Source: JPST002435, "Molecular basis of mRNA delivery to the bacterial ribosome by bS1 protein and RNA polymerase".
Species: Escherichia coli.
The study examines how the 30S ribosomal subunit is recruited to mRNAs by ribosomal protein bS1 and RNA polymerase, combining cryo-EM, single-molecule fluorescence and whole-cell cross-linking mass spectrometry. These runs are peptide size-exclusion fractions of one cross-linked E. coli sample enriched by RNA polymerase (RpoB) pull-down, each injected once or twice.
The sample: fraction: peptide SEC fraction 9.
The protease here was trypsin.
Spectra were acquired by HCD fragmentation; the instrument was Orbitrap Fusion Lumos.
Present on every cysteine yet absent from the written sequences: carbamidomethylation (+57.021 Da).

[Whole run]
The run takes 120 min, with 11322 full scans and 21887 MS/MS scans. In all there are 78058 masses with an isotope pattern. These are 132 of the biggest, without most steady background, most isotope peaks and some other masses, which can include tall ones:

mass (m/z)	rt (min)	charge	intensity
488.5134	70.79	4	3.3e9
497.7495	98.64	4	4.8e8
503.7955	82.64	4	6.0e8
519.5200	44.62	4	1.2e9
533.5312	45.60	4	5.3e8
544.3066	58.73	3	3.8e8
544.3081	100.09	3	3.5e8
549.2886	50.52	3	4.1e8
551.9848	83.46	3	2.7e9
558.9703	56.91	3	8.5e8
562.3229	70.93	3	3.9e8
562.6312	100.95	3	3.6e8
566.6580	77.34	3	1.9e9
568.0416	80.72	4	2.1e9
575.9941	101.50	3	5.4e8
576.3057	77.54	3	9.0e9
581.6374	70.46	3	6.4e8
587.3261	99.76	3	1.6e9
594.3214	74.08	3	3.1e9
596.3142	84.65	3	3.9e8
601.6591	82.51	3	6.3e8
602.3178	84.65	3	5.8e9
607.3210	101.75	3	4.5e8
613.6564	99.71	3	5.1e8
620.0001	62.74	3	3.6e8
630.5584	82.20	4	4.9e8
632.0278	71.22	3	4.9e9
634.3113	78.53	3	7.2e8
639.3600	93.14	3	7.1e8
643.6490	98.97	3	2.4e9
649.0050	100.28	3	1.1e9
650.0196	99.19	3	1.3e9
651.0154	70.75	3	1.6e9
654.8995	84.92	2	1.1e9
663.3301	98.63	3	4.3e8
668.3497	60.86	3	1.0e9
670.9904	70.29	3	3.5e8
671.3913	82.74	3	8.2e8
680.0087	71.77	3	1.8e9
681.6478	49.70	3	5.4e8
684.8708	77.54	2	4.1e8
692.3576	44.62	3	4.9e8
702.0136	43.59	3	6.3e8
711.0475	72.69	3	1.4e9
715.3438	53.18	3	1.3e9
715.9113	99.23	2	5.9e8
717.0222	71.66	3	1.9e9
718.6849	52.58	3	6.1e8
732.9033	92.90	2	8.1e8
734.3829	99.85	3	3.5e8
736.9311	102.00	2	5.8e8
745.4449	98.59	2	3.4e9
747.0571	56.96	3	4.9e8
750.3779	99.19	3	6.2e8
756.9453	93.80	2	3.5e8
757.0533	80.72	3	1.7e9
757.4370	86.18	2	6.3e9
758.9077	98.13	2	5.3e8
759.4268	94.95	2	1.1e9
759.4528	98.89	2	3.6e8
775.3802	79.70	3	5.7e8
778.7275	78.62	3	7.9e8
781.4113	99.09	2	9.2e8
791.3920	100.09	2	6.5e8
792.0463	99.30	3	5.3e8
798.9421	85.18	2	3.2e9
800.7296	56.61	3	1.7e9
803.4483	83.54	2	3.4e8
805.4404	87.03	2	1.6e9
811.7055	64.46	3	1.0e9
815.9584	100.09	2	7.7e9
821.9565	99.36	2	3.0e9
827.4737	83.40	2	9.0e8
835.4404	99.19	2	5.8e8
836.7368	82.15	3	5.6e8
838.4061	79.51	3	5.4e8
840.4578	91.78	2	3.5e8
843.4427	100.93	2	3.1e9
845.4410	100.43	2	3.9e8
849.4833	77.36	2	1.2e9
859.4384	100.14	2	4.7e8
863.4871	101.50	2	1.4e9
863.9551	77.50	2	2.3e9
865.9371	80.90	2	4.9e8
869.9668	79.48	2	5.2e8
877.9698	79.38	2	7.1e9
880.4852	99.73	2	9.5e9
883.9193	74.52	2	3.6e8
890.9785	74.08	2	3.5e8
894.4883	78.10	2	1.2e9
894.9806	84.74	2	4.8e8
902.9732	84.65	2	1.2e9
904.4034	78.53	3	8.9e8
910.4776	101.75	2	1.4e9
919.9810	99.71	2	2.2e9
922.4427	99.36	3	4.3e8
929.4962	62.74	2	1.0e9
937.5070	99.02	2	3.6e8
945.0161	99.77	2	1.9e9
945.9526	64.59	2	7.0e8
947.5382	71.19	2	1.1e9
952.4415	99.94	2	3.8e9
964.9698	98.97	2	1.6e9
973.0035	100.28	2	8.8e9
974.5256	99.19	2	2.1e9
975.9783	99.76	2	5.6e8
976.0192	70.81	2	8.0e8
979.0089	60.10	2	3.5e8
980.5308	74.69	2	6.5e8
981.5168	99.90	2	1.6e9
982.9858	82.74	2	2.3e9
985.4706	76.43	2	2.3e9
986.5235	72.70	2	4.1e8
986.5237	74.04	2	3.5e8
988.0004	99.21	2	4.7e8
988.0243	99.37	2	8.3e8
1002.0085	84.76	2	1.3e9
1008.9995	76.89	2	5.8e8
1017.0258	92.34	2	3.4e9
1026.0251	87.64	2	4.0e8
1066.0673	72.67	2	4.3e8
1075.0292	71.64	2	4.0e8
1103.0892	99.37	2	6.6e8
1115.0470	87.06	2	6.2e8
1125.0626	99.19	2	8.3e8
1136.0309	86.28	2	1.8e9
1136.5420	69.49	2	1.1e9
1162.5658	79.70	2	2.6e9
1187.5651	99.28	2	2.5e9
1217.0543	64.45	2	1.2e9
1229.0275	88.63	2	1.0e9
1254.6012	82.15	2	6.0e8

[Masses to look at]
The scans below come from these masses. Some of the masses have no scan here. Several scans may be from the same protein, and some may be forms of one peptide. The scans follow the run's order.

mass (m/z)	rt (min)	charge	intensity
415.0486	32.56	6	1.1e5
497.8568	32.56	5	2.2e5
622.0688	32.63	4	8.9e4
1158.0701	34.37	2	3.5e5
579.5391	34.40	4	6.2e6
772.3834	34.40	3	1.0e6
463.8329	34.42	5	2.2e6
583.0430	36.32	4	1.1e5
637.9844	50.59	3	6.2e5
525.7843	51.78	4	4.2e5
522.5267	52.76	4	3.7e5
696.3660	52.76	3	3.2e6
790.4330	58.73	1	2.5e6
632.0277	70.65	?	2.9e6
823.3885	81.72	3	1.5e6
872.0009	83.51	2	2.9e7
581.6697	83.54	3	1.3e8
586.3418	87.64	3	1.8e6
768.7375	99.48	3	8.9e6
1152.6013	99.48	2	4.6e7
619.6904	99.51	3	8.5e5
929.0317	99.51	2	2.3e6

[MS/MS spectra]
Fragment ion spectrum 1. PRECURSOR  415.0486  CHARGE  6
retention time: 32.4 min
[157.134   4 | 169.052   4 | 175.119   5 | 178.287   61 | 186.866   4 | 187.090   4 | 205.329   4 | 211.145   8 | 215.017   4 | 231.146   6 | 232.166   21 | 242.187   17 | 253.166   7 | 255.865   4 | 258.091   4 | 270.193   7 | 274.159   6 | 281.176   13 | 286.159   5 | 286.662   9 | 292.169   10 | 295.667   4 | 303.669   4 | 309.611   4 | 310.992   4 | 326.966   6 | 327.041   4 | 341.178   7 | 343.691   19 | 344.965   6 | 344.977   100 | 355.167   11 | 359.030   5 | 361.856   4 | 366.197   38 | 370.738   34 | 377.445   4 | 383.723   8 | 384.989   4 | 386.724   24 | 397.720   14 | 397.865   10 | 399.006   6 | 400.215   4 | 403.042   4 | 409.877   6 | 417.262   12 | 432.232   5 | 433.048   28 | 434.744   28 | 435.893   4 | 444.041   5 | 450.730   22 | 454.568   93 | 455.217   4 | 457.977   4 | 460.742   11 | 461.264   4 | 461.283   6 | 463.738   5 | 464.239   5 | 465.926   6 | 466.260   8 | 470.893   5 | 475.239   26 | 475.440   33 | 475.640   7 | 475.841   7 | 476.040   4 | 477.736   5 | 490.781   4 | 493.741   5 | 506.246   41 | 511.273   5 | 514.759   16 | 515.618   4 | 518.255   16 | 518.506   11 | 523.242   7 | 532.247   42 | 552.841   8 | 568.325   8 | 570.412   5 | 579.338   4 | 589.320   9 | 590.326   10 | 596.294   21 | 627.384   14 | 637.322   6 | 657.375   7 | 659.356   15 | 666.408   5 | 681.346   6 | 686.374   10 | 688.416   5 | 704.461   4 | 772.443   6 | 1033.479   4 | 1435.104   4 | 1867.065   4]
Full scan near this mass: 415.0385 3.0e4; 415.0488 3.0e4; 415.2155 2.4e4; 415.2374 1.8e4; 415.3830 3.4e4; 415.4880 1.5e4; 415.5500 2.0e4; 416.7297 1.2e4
Fragment annotation: 175.12 [y1+], 461.28 [y4+], 231.15 [y4++], 590.33 [y5+], 295.67 [y5++], 532.25 [y9++], 355.17 [y9+++], 596.29 [y10++], 397.87 [y10+++], 681.35 [y12++], 454.57 [y12+++], 511.27 [y14+++], 270.19 [b2+], 417.26 [b3+], 657.38 [b5+], 397.72 [b6++], 477.74 [b7++], 506.25 [b8++], 432.23 [b11+++], 286.66 [y5-H2O++], 523.24 [y9-H2O++], 253.17 [b2-NH3+]
Match: IRFPE[Methyl]HCGIGIKPCSEEGTKR
Match probability: 85%

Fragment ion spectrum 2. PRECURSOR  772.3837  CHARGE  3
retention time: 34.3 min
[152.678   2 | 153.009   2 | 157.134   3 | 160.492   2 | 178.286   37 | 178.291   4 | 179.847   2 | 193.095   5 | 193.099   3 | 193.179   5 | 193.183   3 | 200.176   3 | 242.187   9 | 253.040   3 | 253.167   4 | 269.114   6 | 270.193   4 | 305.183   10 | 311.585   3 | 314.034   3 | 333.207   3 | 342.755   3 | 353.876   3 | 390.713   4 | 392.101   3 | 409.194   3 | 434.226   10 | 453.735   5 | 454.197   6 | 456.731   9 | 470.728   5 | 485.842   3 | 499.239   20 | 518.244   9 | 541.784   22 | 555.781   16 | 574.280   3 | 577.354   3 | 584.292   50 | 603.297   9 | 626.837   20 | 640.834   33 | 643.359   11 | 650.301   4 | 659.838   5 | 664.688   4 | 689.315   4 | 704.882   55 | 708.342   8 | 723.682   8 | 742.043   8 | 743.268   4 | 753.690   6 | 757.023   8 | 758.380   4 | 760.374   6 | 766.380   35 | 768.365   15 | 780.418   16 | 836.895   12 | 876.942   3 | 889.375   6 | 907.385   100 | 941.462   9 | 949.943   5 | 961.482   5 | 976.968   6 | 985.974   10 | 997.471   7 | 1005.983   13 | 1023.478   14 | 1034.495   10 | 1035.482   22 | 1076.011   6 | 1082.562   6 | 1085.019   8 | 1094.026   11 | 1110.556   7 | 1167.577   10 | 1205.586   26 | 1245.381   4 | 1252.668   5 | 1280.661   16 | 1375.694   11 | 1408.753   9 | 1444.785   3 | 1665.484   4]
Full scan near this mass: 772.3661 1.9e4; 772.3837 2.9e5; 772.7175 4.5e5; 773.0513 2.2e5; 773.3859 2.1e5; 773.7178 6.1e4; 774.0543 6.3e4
Fragment annotation: 305.18 [y3+], 434.23 [y4+], 650.30 [y6+], 907.39 [y8+], 454.20 [y8++], 1035.48 [y9+], 518.24 [y9++], 1205.59 [y11+], 603.30 [y11++], 659.84 [y12++], 1375.69 [y13+], 768.37 [y14++], 836.90 [y15++], 949.94 [y17++], 1023.48 [y18++], 270.19 [b2+], 643.36 [b5+], 780.42 [b6+], 390.71 [b6++], 470.73 [b7++], 997.47 [b8+], 499.24 [b8++], 1110.56 [b9+], 555.78 [b9++], 1167.58 [b10+], 584.29 [b10++], 1280.66 [b11+], 640.83 [b11++], 1408.75 [b12+], 704.88 [b12++], 876.94 [b15++], 941.46 [b16++], 1005.98 [b17++], 1034.50 [b18++], 1085.02 [b19++], 889.38 [y8-H2O+], 253.17 [b2-NH3+], 1076.01 [b19-H2O++], 1082.56 [a9+], 1252.67 [a11+], 766.38 [p-H2O+++], 242.19 [int IK]
Match: IRFPEHCGIGIKPCSEEGTK
Match probability: 99%

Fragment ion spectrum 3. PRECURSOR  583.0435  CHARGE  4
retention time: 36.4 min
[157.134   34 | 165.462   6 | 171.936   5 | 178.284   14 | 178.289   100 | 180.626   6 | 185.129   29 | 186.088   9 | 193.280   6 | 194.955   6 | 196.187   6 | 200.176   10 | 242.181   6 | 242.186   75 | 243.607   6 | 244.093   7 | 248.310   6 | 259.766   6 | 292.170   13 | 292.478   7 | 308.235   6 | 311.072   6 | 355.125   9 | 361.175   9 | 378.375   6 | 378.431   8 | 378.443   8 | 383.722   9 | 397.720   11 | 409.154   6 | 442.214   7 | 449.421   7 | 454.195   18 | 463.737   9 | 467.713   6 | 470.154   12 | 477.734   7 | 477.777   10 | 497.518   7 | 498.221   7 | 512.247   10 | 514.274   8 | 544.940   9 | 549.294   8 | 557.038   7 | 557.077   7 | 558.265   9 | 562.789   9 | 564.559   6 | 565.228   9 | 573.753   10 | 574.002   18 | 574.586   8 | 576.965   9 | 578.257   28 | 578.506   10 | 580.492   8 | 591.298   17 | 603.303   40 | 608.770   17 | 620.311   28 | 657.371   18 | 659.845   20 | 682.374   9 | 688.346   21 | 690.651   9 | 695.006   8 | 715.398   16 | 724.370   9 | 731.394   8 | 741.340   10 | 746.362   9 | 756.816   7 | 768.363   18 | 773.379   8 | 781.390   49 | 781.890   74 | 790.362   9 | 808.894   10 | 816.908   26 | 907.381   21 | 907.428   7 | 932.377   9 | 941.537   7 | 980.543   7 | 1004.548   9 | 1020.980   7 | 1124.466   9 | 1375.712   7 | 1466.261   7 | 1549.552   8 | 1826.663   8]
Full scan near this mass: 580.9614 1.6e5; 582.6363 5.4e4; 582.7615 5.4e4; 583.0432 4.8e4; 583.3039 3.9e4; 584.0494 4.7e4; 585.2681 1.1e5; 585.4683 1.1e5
Fragment annotation: 907.38 [y8+], 454.20 [y8++], 659.85 [y12++], 688.35 [y13++], 768.36 [y14++], 558.27 [y15+++], 657.37 [b5+], 397.72 [b6++], 477.73 [b7++], 562.79 [b9++], 591.30 [b10++]
Match: IRFPE[Methyl]HCGIGIKPCSEEGTK
Match probability: 25%
Alternatives: IR[Methyl]FPEHCGIGIKPCSEEGTK (15%)

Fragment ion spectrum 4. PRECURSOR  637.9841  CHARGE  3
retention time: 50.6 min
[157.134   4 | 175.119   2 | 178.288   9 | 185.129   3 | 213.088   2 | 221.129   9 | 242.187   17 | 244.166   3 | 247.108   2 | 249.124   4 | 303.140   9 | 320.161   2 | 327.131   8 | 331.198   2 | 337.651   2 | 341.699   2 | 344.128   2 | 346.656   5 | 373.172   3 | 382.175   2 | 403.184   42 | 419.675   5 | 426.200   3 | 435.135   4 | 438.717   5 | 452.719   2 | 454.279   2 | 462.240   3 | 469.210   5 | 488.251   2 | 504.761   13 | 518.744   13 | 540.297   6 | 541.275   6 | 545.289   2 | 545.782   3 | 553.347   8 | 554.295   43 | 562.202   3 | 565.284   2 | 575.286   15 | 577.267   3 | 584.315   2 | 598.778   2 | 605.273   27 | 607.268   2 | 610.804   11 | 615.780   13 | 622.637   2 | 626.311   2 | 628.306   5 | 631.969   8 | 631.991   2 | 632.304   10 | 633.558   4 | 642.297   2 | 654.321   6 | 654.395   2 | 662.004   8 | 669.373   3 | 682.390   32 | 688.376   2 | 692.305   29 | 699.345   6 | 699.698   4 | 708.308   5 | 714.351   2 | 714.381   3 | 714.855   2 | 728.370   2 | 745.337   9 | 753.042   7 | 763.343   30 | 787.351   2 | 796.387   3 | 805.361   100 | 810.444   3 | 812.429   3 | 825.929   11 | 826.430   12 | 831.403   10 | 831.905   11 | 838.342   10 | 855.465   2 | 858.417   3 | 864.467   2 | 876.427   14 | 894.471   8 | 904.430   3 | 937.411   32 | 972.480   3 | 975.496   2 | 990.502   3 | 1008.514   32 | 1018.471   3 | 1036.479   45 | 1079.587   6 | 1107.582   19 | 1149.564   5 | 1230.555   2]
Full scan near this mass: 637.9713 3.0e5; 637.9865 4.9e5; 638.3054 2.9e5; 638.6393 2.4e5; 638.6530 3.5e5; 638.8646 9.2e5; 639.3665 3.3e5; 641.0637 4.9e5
Fragment annotation: 244.17 [y2+], 331.20 [y3+], 462.24 [y4+], 577.27 [y5+], 708.31 [y6+], 805.36 [y7+], 403.18 [y7++], 904.43 [y8+], 452.72 [y8++], 1018.47 [y9+], 1230.56 [y11+], 615.78 [y11++], 454.28 [b4+], 553.35 [b5+], 682.39 [b6+], 341.70 [b6++], 894.47 [b8+], 1008.51 [b9+], 504.76 [b9++], 1107.58 [b10+], 554.30 [b10++], 787.35 [y7-H2O+], 607.27 [y11-NH3++], 990.50 [b9-H2O+], 545.29 [b10-H2O++], 545.78 [b10-NH3++], 654.40 [a6+], 1079.59 [a10+], 632.30 [p-NH3+++], 213.09 [int PD], 327.13 [int PDN], 344.13 [int PMD], 426.20 [int PDNV], 562.20 [int PMDMS]
Match: SRPIVEPDNVPMDMSPK
Match probability: 99%
Probable co-eluting peptide: KGEM[Oxidation]NFDVVIASPDAM[Oxidation]R [z=3] - 175.12 [y1+], 605.27 [y5+], 692.31 [y6+], 763.34 [y7+], 838.34 [b7+], 876.43 [y8+], 937.41 [b8+], 975.50 [y9+], 1036.48 [b9+], 1149.56 [b10+]

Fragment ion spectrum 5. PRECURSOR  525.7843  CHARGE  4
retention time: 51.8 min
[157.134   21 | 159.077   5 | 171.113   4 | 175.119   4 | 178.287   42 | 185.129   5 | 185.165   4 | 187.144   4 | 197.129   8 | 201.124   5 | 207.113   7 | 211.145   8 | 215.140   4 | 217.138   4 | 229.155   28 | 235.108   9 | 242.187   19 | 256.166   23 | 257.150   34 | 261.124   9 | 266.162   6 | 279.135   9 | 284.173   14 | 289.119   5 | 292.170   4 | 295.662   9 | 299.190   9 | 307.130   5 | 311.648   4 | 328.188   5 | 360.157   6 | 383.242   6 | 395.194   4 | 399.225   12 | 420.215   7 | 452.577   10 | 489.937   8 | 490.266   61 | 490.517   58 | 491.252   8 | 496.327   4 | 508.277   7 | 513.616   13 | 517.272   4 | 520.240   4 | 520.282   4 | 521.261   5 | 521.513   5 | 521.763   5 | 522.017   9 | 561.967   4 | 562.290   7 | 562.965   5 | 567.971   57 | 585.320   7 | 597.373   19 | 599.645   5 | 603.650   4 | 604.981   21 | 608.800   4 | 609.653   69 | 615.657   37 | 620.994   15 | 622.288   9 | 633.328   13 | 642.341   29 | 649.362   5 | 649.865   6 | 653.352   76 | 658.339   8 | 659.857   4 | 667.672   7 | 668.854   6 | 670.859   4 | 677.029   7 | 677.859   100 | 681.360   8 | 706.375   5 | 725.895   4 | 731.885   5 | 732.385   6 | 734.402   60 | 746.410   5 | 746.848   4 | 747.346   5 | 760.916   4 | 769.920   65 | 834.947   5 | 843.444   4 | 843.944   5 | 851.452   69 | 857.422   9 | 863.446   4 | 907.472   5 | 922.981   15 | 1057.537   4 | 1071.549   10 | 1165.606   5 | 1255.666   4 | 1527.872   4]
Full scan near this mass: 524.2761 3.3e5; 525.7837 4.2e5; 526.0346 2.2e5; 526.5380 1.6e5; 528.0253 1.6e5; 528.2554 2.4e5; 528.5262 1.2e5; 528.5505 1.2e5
Fragment annotation: 284.17 [y2+], 383.24 [y3+], 496.33 [y4+], 597.37 [y5+], 299.19 [y5++], 585.32 [y10++], 642.34 [y11++], 677.86 [y12++], 734.40 [y13++], 489.94 [y13+++], 769.92 [y14++], 513.62 [y14+++], 851.45 [y15++], 567.97 [y15+++], 922.98 [y16++], 615.66 [y16+++], 653.35 [y17+++], 490.27 [y17++++], 677.03 [y18+++], 256.17 [b3+], 399.23 [b4+], 562.29 [b5+], 633.33 [b6+], 746.41 [b7+], 266.16 [y2-H2O+], 668.85 [y12-H2O++], 725.90 [y13-NH3++], 760.92 [y14-H2O++], 157.13 [int AI-CO], 185.13 [int AI], 187.14 [int TL-CO], 197.13 [int TL-H2O], 201.12 [int VT], 207.11 [int YA-CO], 215.14 [int TL], 229.16 [int IE[Methyl]-CO], 235.11 [int YA], 257.15 [int IE[Methyl]], 279.14 [int E[Methyl]Y-CO], 289.12 [int E[Methyl]Y-H2O], 307.13 [int E[Methyl]Y], 328.19 [int AIE[Methyl]], 420.22 [int IE[Methyl]Y], 491.25 [int AIE[Methyl]Y], 490.52 [y17++++ 13C]
Match: AAIE[Methyl]YAIANDRDSVTLVHK
Match probability: 90%

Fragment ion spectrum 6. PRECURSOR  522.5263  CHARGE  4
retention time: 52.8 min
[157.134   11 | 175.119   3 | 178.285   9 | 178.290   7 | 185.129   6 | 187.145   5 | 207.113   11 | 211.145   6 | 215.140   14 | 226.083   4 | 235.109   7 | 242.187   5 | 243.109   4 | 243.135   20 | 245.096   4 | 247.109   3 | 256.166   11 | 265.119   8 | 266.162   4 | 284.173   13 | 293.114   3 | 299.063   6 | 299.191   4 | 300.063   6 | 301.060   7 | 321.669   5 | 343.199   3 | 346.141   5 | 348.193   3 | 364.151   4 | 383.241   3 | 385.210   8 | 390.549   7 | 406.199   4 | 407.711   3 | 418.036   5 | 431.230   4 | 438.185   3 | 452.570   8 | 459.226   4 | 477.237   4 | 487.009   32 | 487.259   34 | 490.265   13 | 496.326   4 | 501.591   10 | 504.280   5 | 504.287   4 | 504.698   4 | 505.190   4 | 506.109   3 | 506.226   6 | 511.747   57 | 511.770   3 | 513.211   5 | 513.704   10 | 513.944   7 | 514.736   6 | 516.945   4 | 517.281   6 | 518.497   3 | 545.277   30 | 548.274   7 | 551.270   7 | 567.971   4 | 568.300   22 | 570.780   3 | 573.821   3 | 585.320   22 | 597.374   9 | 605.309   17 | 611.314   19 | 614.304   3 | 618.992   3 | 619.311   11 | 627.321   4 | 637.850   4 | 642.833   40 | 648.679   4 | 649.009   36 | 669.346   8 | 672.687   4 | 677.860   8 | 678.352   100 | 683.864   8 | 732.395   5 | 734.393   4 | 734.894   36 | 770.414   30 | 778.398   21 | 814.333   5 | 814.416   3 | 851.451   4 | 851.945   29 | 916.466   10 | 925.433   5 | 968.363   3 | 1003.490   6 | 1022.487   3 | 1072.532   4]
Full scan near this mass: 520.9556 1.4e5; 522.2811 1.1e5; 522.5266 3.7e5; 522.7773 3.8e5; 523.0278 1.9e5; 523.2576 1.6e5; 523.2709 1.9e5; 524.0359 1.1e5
Against scan 5, this peptide measures about 13.03 Da lighter. Recurring here: that scan's b3+, y2+, y3+, y4+, y5+, y5++ and y10++. Moved by the same mass, divided by the ion's charge: that scan's y16++ to 916.47, y16+++ to 611.31, y17+++ to 649.01, y17++++ to 487.01, y18+++ to 672.69.
Fragment annotation: 284.17 [y2+], 383.24 [y3+], 496.33 [y4+], 597.37 [y5+], 299.19 [y5++], 585.32 [y10++], 390.55 [y10+++], 642.83 [y11++], 678.35 [y12++], 452.57 [y12+++], 734.89 [y13++], 490.27 [y13+++], 770.41 [y14++], 513.94 [y14+++], 851.95 [y15++], 568.30 [y15+++], 916.47 [y16++], 611.31 [y16+++], 649.01 [y17+++], 487.01 [y17++++], 672.69 [y18+++], 256.17 [b3+], 385.21 [b4+], 548.27 [b5+], 619.31 [b6+], 732.40 [b7+], 266.16 [y2-H2O+], 669.35 [y12-H2O++], 157.13 [int AI-CO], 185.13 [int AI], 187.15 [int TL-CO], 207.11 [int YA-CO], 215.14 [int TL], 235.11 [int YA], 243.14 [int IE], 265.12 [int EY-CO], 293.11 [int EY], 346.14 [int EYA-H2O], 348.19 [int YAI], 364.15 [int EYA], 406.20 [int IEY], 477.24 [int AIEY], 487.26 [y17++++ 13C]
Match: AAIEYAIAN[Deamidated]DRDSVTLVHK
Match probability: 99%

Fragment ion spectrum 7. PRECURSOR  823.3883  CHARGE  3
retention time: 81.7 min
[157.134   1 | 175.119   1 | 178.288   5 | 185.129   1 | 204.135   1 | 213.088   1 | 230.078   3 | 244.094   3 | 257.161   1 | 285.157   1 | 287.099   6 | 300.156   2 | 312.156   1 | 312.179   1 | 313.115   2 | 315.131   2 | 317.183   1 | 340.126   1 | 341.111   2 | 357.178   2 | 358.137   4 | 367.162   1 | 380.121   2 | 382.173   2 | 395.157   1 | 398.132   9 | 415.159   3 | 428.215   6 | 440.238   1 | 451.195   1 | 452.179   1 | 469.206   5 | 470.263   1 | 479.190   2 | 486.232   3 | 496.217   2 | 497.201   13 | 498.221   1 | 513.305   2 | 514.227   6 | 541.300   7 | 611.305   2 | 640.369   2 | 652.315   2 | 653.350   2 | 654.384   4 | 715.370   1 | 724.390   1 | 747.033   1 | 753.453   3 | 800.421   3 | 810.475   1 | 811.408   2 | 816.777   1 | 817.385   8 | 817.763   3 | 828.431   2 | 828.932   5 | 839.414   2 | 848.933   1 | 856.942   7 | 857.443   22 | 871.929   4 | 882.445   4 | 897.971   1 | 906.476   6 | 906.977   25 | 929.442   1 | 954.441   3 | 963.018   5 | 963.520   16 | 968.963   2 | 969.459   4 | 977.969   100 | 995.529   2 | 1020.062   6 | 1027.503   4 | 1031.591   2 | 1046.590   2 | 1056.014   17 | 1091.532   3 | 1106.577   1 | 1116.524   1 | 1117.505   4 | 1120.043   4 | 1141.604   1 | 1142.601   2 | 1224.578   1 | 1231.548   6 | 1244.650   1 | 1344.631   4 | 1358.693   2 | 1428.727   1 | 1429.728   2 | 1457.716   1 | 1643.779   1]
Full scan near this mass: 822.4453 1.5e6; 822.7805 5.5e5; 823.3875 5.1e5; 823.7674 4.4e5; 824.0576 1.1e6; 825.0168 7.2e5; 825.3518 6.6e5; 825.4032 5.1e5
Fragment annotation: 175.12 [y1+], 312.18 [y2+], 440.24 [y3+], 653.35 [y5+], 839.41 [y7+], 954.44 [y8+], 1117.51 [y9+], 1231.55 [y10+], 1344.63 [y11+], 1457.72 [y12+], 1643.78 [y14+], 871.93 [y15++], 929.44 [y16++], 977.97 [y17++], 1027.50 [y18++], 1056.01 [y19++], 1091.53 [y20++], 1120.04 [y21++], 747.03 [y21+++], 230.08 [b2+], 287.10 [b3+], 358.14 [b4+], 415.16 [b5+], 514.23 [b6+], 469.21 [y8-NH3++], 968.96 [y17-H2O++], 969.46 [y17-NH3++], 340.13 [b4-H2O+], 341.11 [b4-NH3+], 398.13 [b5-NH3+], 496.22 [b6-H2O+], 497.20 [b6-NH3+], 486.23 [a6+], 817.39 [p-H2O+++], 213.09 [int PD], 285.16 [int GAGV], 312.16 [int VPD], 470.26 [int ELLN], 498.22 [int PDVGE], 611.31 [int PDVGEL]
Match: DNGAGVPDVGELLNYDADNVQHR
Match probability: 98%
Probable co-eluting peptide: IADQLIVGGGIANTFIAAQGHDVGK [z=3] - 185.13 [b2+], 204.14 [y2+], 300.16 [b3+], 428.22 [b4+], 541.30 [b5+], 654.38 [b6+], 753.45 [b7+], 810.48 [b8+], 811.41 [y8+], 882.45 [y9+], 995.53 [y10+], 1142.60 [y11+], 1428.73 [y14+]

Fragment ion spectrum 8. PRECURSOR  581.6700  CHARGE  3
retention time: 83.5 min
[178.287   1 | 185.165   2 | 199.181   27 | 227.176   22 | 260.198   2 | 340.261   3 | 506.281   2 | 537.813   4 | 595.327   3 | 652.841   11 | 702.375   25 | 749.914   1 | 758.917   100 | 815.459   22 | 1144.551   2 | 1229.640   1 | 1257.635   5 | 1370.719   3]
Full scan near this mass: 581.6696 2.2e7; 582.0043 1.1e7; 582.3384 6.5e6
Fragment annotation: 260.20 [y2+], 537.81 [y9++], 595.33 [y10++], 652.84 [y11++], 702.38 [y12++], 758.92 [y13++], 506.28 [y13+++], 815.46 [y14++], 227.18 [b2+], 340.26 [b3+], 1370.72 [b12+], 749.91 [y13-H2O++], 199.18 [a2+]
Match: ILLVDDDRELTSLLK
Match probability: 99%

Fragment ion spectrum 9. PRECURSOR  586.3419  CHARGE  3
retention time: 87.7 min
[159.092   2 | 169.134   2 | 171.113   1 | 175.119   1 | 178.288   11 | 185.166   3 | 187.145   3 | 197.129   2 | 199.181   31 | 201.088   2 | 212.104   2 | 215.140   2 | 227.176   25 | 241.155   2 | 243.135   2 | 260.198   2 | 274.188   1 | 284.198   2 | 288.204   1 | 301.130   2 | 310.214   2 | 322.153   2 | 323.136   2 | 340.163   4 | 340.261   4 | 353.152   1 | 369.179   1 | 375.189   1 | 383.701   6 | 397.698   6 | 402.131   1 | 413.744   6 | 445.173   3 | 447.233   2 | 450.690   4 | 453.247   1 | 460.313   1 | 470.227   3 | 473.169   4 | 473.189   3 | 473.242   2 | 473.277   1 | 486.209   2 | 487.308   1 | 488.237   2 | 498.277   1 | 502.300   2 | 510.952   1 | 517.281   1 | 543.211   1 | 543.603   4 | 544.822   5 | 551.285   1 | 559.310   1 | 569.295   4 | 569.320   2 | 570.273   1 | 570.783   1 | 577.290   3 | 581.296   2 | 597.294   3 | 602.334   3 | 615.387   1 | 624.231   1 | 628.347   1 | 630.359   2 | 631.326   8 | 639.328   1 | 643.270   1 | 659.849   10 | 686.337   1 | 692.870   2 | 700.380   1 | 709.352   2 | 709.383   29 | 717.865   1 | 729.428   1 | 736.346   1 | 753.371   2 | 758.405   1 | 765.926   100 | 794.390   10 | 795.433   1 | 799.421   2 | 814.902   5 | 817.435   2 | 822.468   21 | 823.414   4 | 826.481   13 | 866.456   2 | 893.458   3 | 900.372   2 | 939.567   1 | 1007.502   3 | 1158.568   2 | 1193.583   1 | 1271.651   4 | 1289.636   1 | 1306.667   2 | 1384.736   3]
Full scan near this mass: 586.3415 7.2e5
Compared with scan 8, this peptide measures about 14.02 Da heavier. Shared peaks include scan 8's b2+, b3+ and y2+. Moved by the same mass, divided by the ion's charge: scan 8's b12+ to 1384.74, y9++ to 544.82, y10++ to 602.33, y11++ to 659.85, y12++ to 709.38.
Fragment annotation: 260.20 [y2+], 187.15 [y3++], 460.31 [y4+], 487.31 [y8++], 544.82 [y9++], 602.33 [y10++], 659.85 [y11++], 709.38 [y12++], 765.93 [y13++], 510.95 [y13+++], 822.47 [y14++], 227.18 [b2+], 340.26 [b3+], 1384.74 [b12+], 692.87 [b12++], 700.38 [y12-H2O++], 199.18 [a2+], 197.13 [int LT-H2O], 215.14 [int LT]
Match: ILLVDDDRE[Methyl]LTSLLK
Match probability: 55%
Alternatives: ILLVDDDR[Methyl]ELTSLLK (30%)

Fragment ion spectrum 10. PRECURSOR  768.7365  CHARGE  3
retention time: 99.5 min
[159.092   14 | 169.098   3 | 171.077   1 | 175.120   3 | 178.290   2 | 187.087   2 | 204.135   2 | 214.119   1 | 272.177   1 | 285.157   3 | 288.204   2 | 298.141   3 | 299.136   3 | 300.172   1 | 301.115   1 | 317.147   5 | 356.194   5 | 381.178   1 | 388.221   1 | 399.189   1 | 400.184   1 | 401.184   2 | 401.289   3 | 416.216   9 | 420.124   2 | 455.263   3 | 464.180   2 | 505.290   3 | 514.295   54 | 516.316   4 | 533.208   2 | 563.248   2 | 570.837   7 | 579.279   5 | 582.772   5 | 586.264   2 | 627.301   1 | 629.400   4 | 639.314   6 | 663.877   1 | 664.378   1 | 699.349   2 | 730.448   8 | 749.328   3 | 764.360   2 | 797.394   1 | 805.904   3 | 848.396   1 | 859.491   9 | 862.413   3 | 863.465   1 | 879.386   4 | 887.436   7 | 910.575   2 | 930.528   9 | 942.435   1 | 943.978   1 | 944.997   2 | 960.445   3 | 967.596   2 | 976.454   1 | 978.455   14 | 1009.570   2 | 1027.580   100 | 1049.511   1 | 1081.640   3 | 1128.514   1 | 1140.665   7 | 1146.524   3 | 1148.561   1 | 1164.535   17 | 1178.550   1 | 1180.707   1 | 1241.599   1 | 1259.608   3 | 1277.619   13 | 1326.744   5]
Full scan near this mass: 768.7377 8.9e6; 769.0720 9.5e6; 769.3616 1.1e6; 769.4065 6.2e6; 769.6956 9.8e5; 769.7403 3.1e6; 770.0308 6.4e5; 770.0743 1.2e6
Fragment annotation: 175.12 [y1+], 288.20 [y2+], 401.29 [y3+], 516.32 [y4+], 629.40 [y5+], 730.45 [y6+], 859.49 [y7+], 930.53 [y8+], 1027.58 [y9+], 514.30 [y9++], 1140.67 [y10+], 570.84 [y10++], 1326.74 [y11+], 663.88 [y11++], 863.47 [y15++], 945.00 [y16++], 317.15 [b3+], 416.22 [b4+], 579.28 [b5+], 764.36 [b7+], 879.39 [b8+], 978.46 [b9+], 1164.54 [b10+], 1277.62 [b11+], 1009.57 [y9-H2O+], 505.29 [y9-H2O++], 171.08 [b2-H2O+], 299.14 [b3-H2O+], 399.19 [b4-NH3+], 960.45 [b9-H2O+], 1146.52 [b10-H2O+], 1259.61 [b11-H2O+], 388.22 [a4+], 169.10 [int PA], 272.18 [int WL-CO], 298.14 [int PAE], 300.17 [int WL], 301.12 [int GQD], 400.18 [int GQDV], 401.18 [int DVW], 464.18 [int YGQD], 627.30 [int PAETLD], 159.09 [imm W], 664.38 [y11++ 13C]
Match: STQVYGQDVWLPAETLDLIR
Match probability: 99%

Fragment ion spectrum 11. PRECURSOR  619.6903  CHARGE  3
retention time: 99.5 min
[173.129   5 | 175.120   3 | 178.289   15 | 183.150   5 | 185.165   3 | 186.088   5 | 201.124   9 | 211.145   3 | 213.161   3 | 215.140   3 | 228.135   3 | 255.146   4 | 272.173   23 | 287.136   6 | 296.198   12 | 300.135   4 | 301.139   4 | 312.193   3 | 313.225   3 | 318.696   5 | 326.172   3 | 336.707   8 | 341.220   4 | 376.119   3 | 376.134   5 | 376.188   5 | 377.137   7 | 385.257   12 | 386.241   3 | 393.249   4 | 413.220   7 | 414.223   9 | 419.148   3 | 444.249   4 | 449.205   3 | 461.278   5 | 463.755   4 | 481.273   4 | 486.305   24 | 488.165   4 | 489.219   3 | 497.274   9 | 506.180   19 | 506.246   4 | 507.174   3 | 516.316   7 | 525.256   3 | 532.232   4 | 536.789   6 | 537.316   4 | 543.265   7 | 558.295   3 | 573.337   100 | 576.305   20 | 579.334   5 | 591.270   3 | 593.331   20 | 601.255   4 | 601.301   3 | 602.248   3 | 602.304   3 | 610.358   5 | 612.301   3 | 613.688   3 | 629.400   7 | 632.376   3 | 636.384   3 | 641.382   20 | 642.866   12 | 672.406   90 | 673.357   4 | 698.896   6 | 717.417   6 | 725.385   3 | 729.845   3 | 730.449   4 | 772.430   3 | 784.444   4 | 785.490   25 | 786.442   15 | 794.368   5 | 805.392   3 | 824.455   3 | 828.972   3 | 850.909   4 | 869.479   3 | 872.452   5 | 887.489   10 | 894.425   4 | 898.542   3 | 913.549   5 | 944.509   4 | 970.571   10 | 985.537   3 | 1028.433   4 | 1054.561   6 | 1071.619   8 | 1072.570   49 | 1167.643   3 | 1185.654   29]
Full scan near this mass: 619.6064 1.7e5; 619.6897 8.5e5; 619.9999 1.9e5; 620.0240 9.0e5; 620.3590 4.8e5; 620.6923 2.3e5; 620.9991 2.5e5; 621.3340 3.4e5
Fragment annotation: 175.12 [y1+], 272.17 [y2+], 385.26 [y3+], 486.31 [y4+], 573.34 [y5+], 672.41 [y6+], 336.71 [y6++], 785.49 [y7+], 393.25 [y7++], 913.55 [y8+], 970.57 [y9+], 1071.62 [y10+], 641.38 [y12++], 698.90 [y13++], 772.43 [y14++], 828.97 [y15++], 201.12 [b2+], 461.28 [b4+], 576.31 [b5+], 673.36 [b6+], 786.44 [b7+], 887.49 [b8+], 944.51 [b9+], 1072.57 [b10+], 1185.65 [b11+], 255.15 [y2-NH3+], 632.38 [y12-H2O++], 296.20 [b3-H2O+], 558.30 [b5-H2O+], 869.48 [b8-H2O+], 1054.56 [b10-H2O+], 1167.64 [b11-H2O+], 173.13 [a2+], 613.69 [p-H2O+++], 183.15 [int PL-CO], 185.17 [int IV-CO], 186.09 [int GQ], 211.15 [int PL], 213.16 [int IV], 215.14 [int LT], 287.14 [int TGQ], 312.19 [int PLT], 326.17 [int DPL], 341.22 [int QIV], 376.19 [int LFD], 497.27 [int PLTGQ], 610.36 [int PLTGQI]
Match: LSLFDPLTGQIVSTIPR
Match probability: 99%

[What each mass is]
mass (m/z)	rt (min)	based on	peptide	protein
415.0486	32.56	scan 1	IRFPE[Methyl]HCGIGIKPCSEEGTKR	icd
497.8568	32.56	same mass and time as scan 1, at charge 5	IRFPE[Methyl]HCGIGIKPCSEEGTKR	icd
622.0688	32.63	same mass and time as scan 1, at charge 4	IRFPE[Methyl]HCGIGIKPCSEEGTKR	icd
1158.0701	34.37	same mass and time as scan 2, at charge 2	IRFPEHCGIGIKPCSEEGTK	icd
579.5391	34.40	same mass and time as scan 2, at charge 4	IRFPEHCGIGIKPCSEEGTK	icd
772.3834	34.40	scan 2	IRFPEHCGIGIKPCSEEGTK	icd
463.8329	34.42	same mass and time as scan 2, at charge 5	IRFPEHCGIGIKPCSEEGTK	icd
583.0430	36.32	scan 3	IRFPE[Methyl]HCGIGIKPCSEEGTK (only a guess)	icd, if the peptide is right
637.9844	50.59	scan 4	SRPIVEPDNVPMDMSPK	uvrB
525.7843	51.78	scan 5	AAIE[Methyl]YAIANDRDSVTLVHK	icd
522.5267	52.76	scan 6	AAIEYAIAN[Deamidated]DRDSVTLVHK	icd
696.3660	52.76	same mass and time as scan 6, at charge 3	AAIEYAIAN[Deamidated]DRDSVTLVHK	icd
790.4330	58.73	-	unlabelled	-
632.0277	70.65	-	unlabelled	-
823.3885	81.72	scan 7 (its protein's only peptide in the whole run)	DNGAGVPDVGELLNYDADNVQHR	tus (rests on one peptide)
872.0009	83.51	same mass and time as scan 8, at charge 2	ILLVDDDRELTSLLK	cpxR
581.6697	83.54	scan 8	ILLVDDDRELTSLLK	cpxR
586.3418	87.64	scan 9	ILLVDDDRE[Methyl]LTSLLK (site uncertain)	cpxR
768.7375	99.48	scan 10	STQVYGQDVWLPAETLDLIR	icd
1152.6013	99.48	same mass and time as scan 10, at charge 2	STQVYGQDVWLPAETLDLIR	icd
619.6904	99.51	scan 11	LSLFDPLTGQIVSTIPR	uvrB
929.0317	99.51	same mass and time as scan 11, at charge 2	LSLFDPLTGQIVSTIPR	uvrB

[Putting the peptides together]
- Scans 1, 2, 5, 6 and 10: 4 peptides of Isocitrate dehydrogenase [NADP] (icd, P08200). These scans cover residues 74-93, 188-208 and 212-230 of its 416 residues. Scan 3 may belong here too.
- Scans 4 and 11: 2 peptides of UvrABC system protein B (uvrB, P0A8F9). These scans cover residues 224-240 and 614-630 of its 673 residues.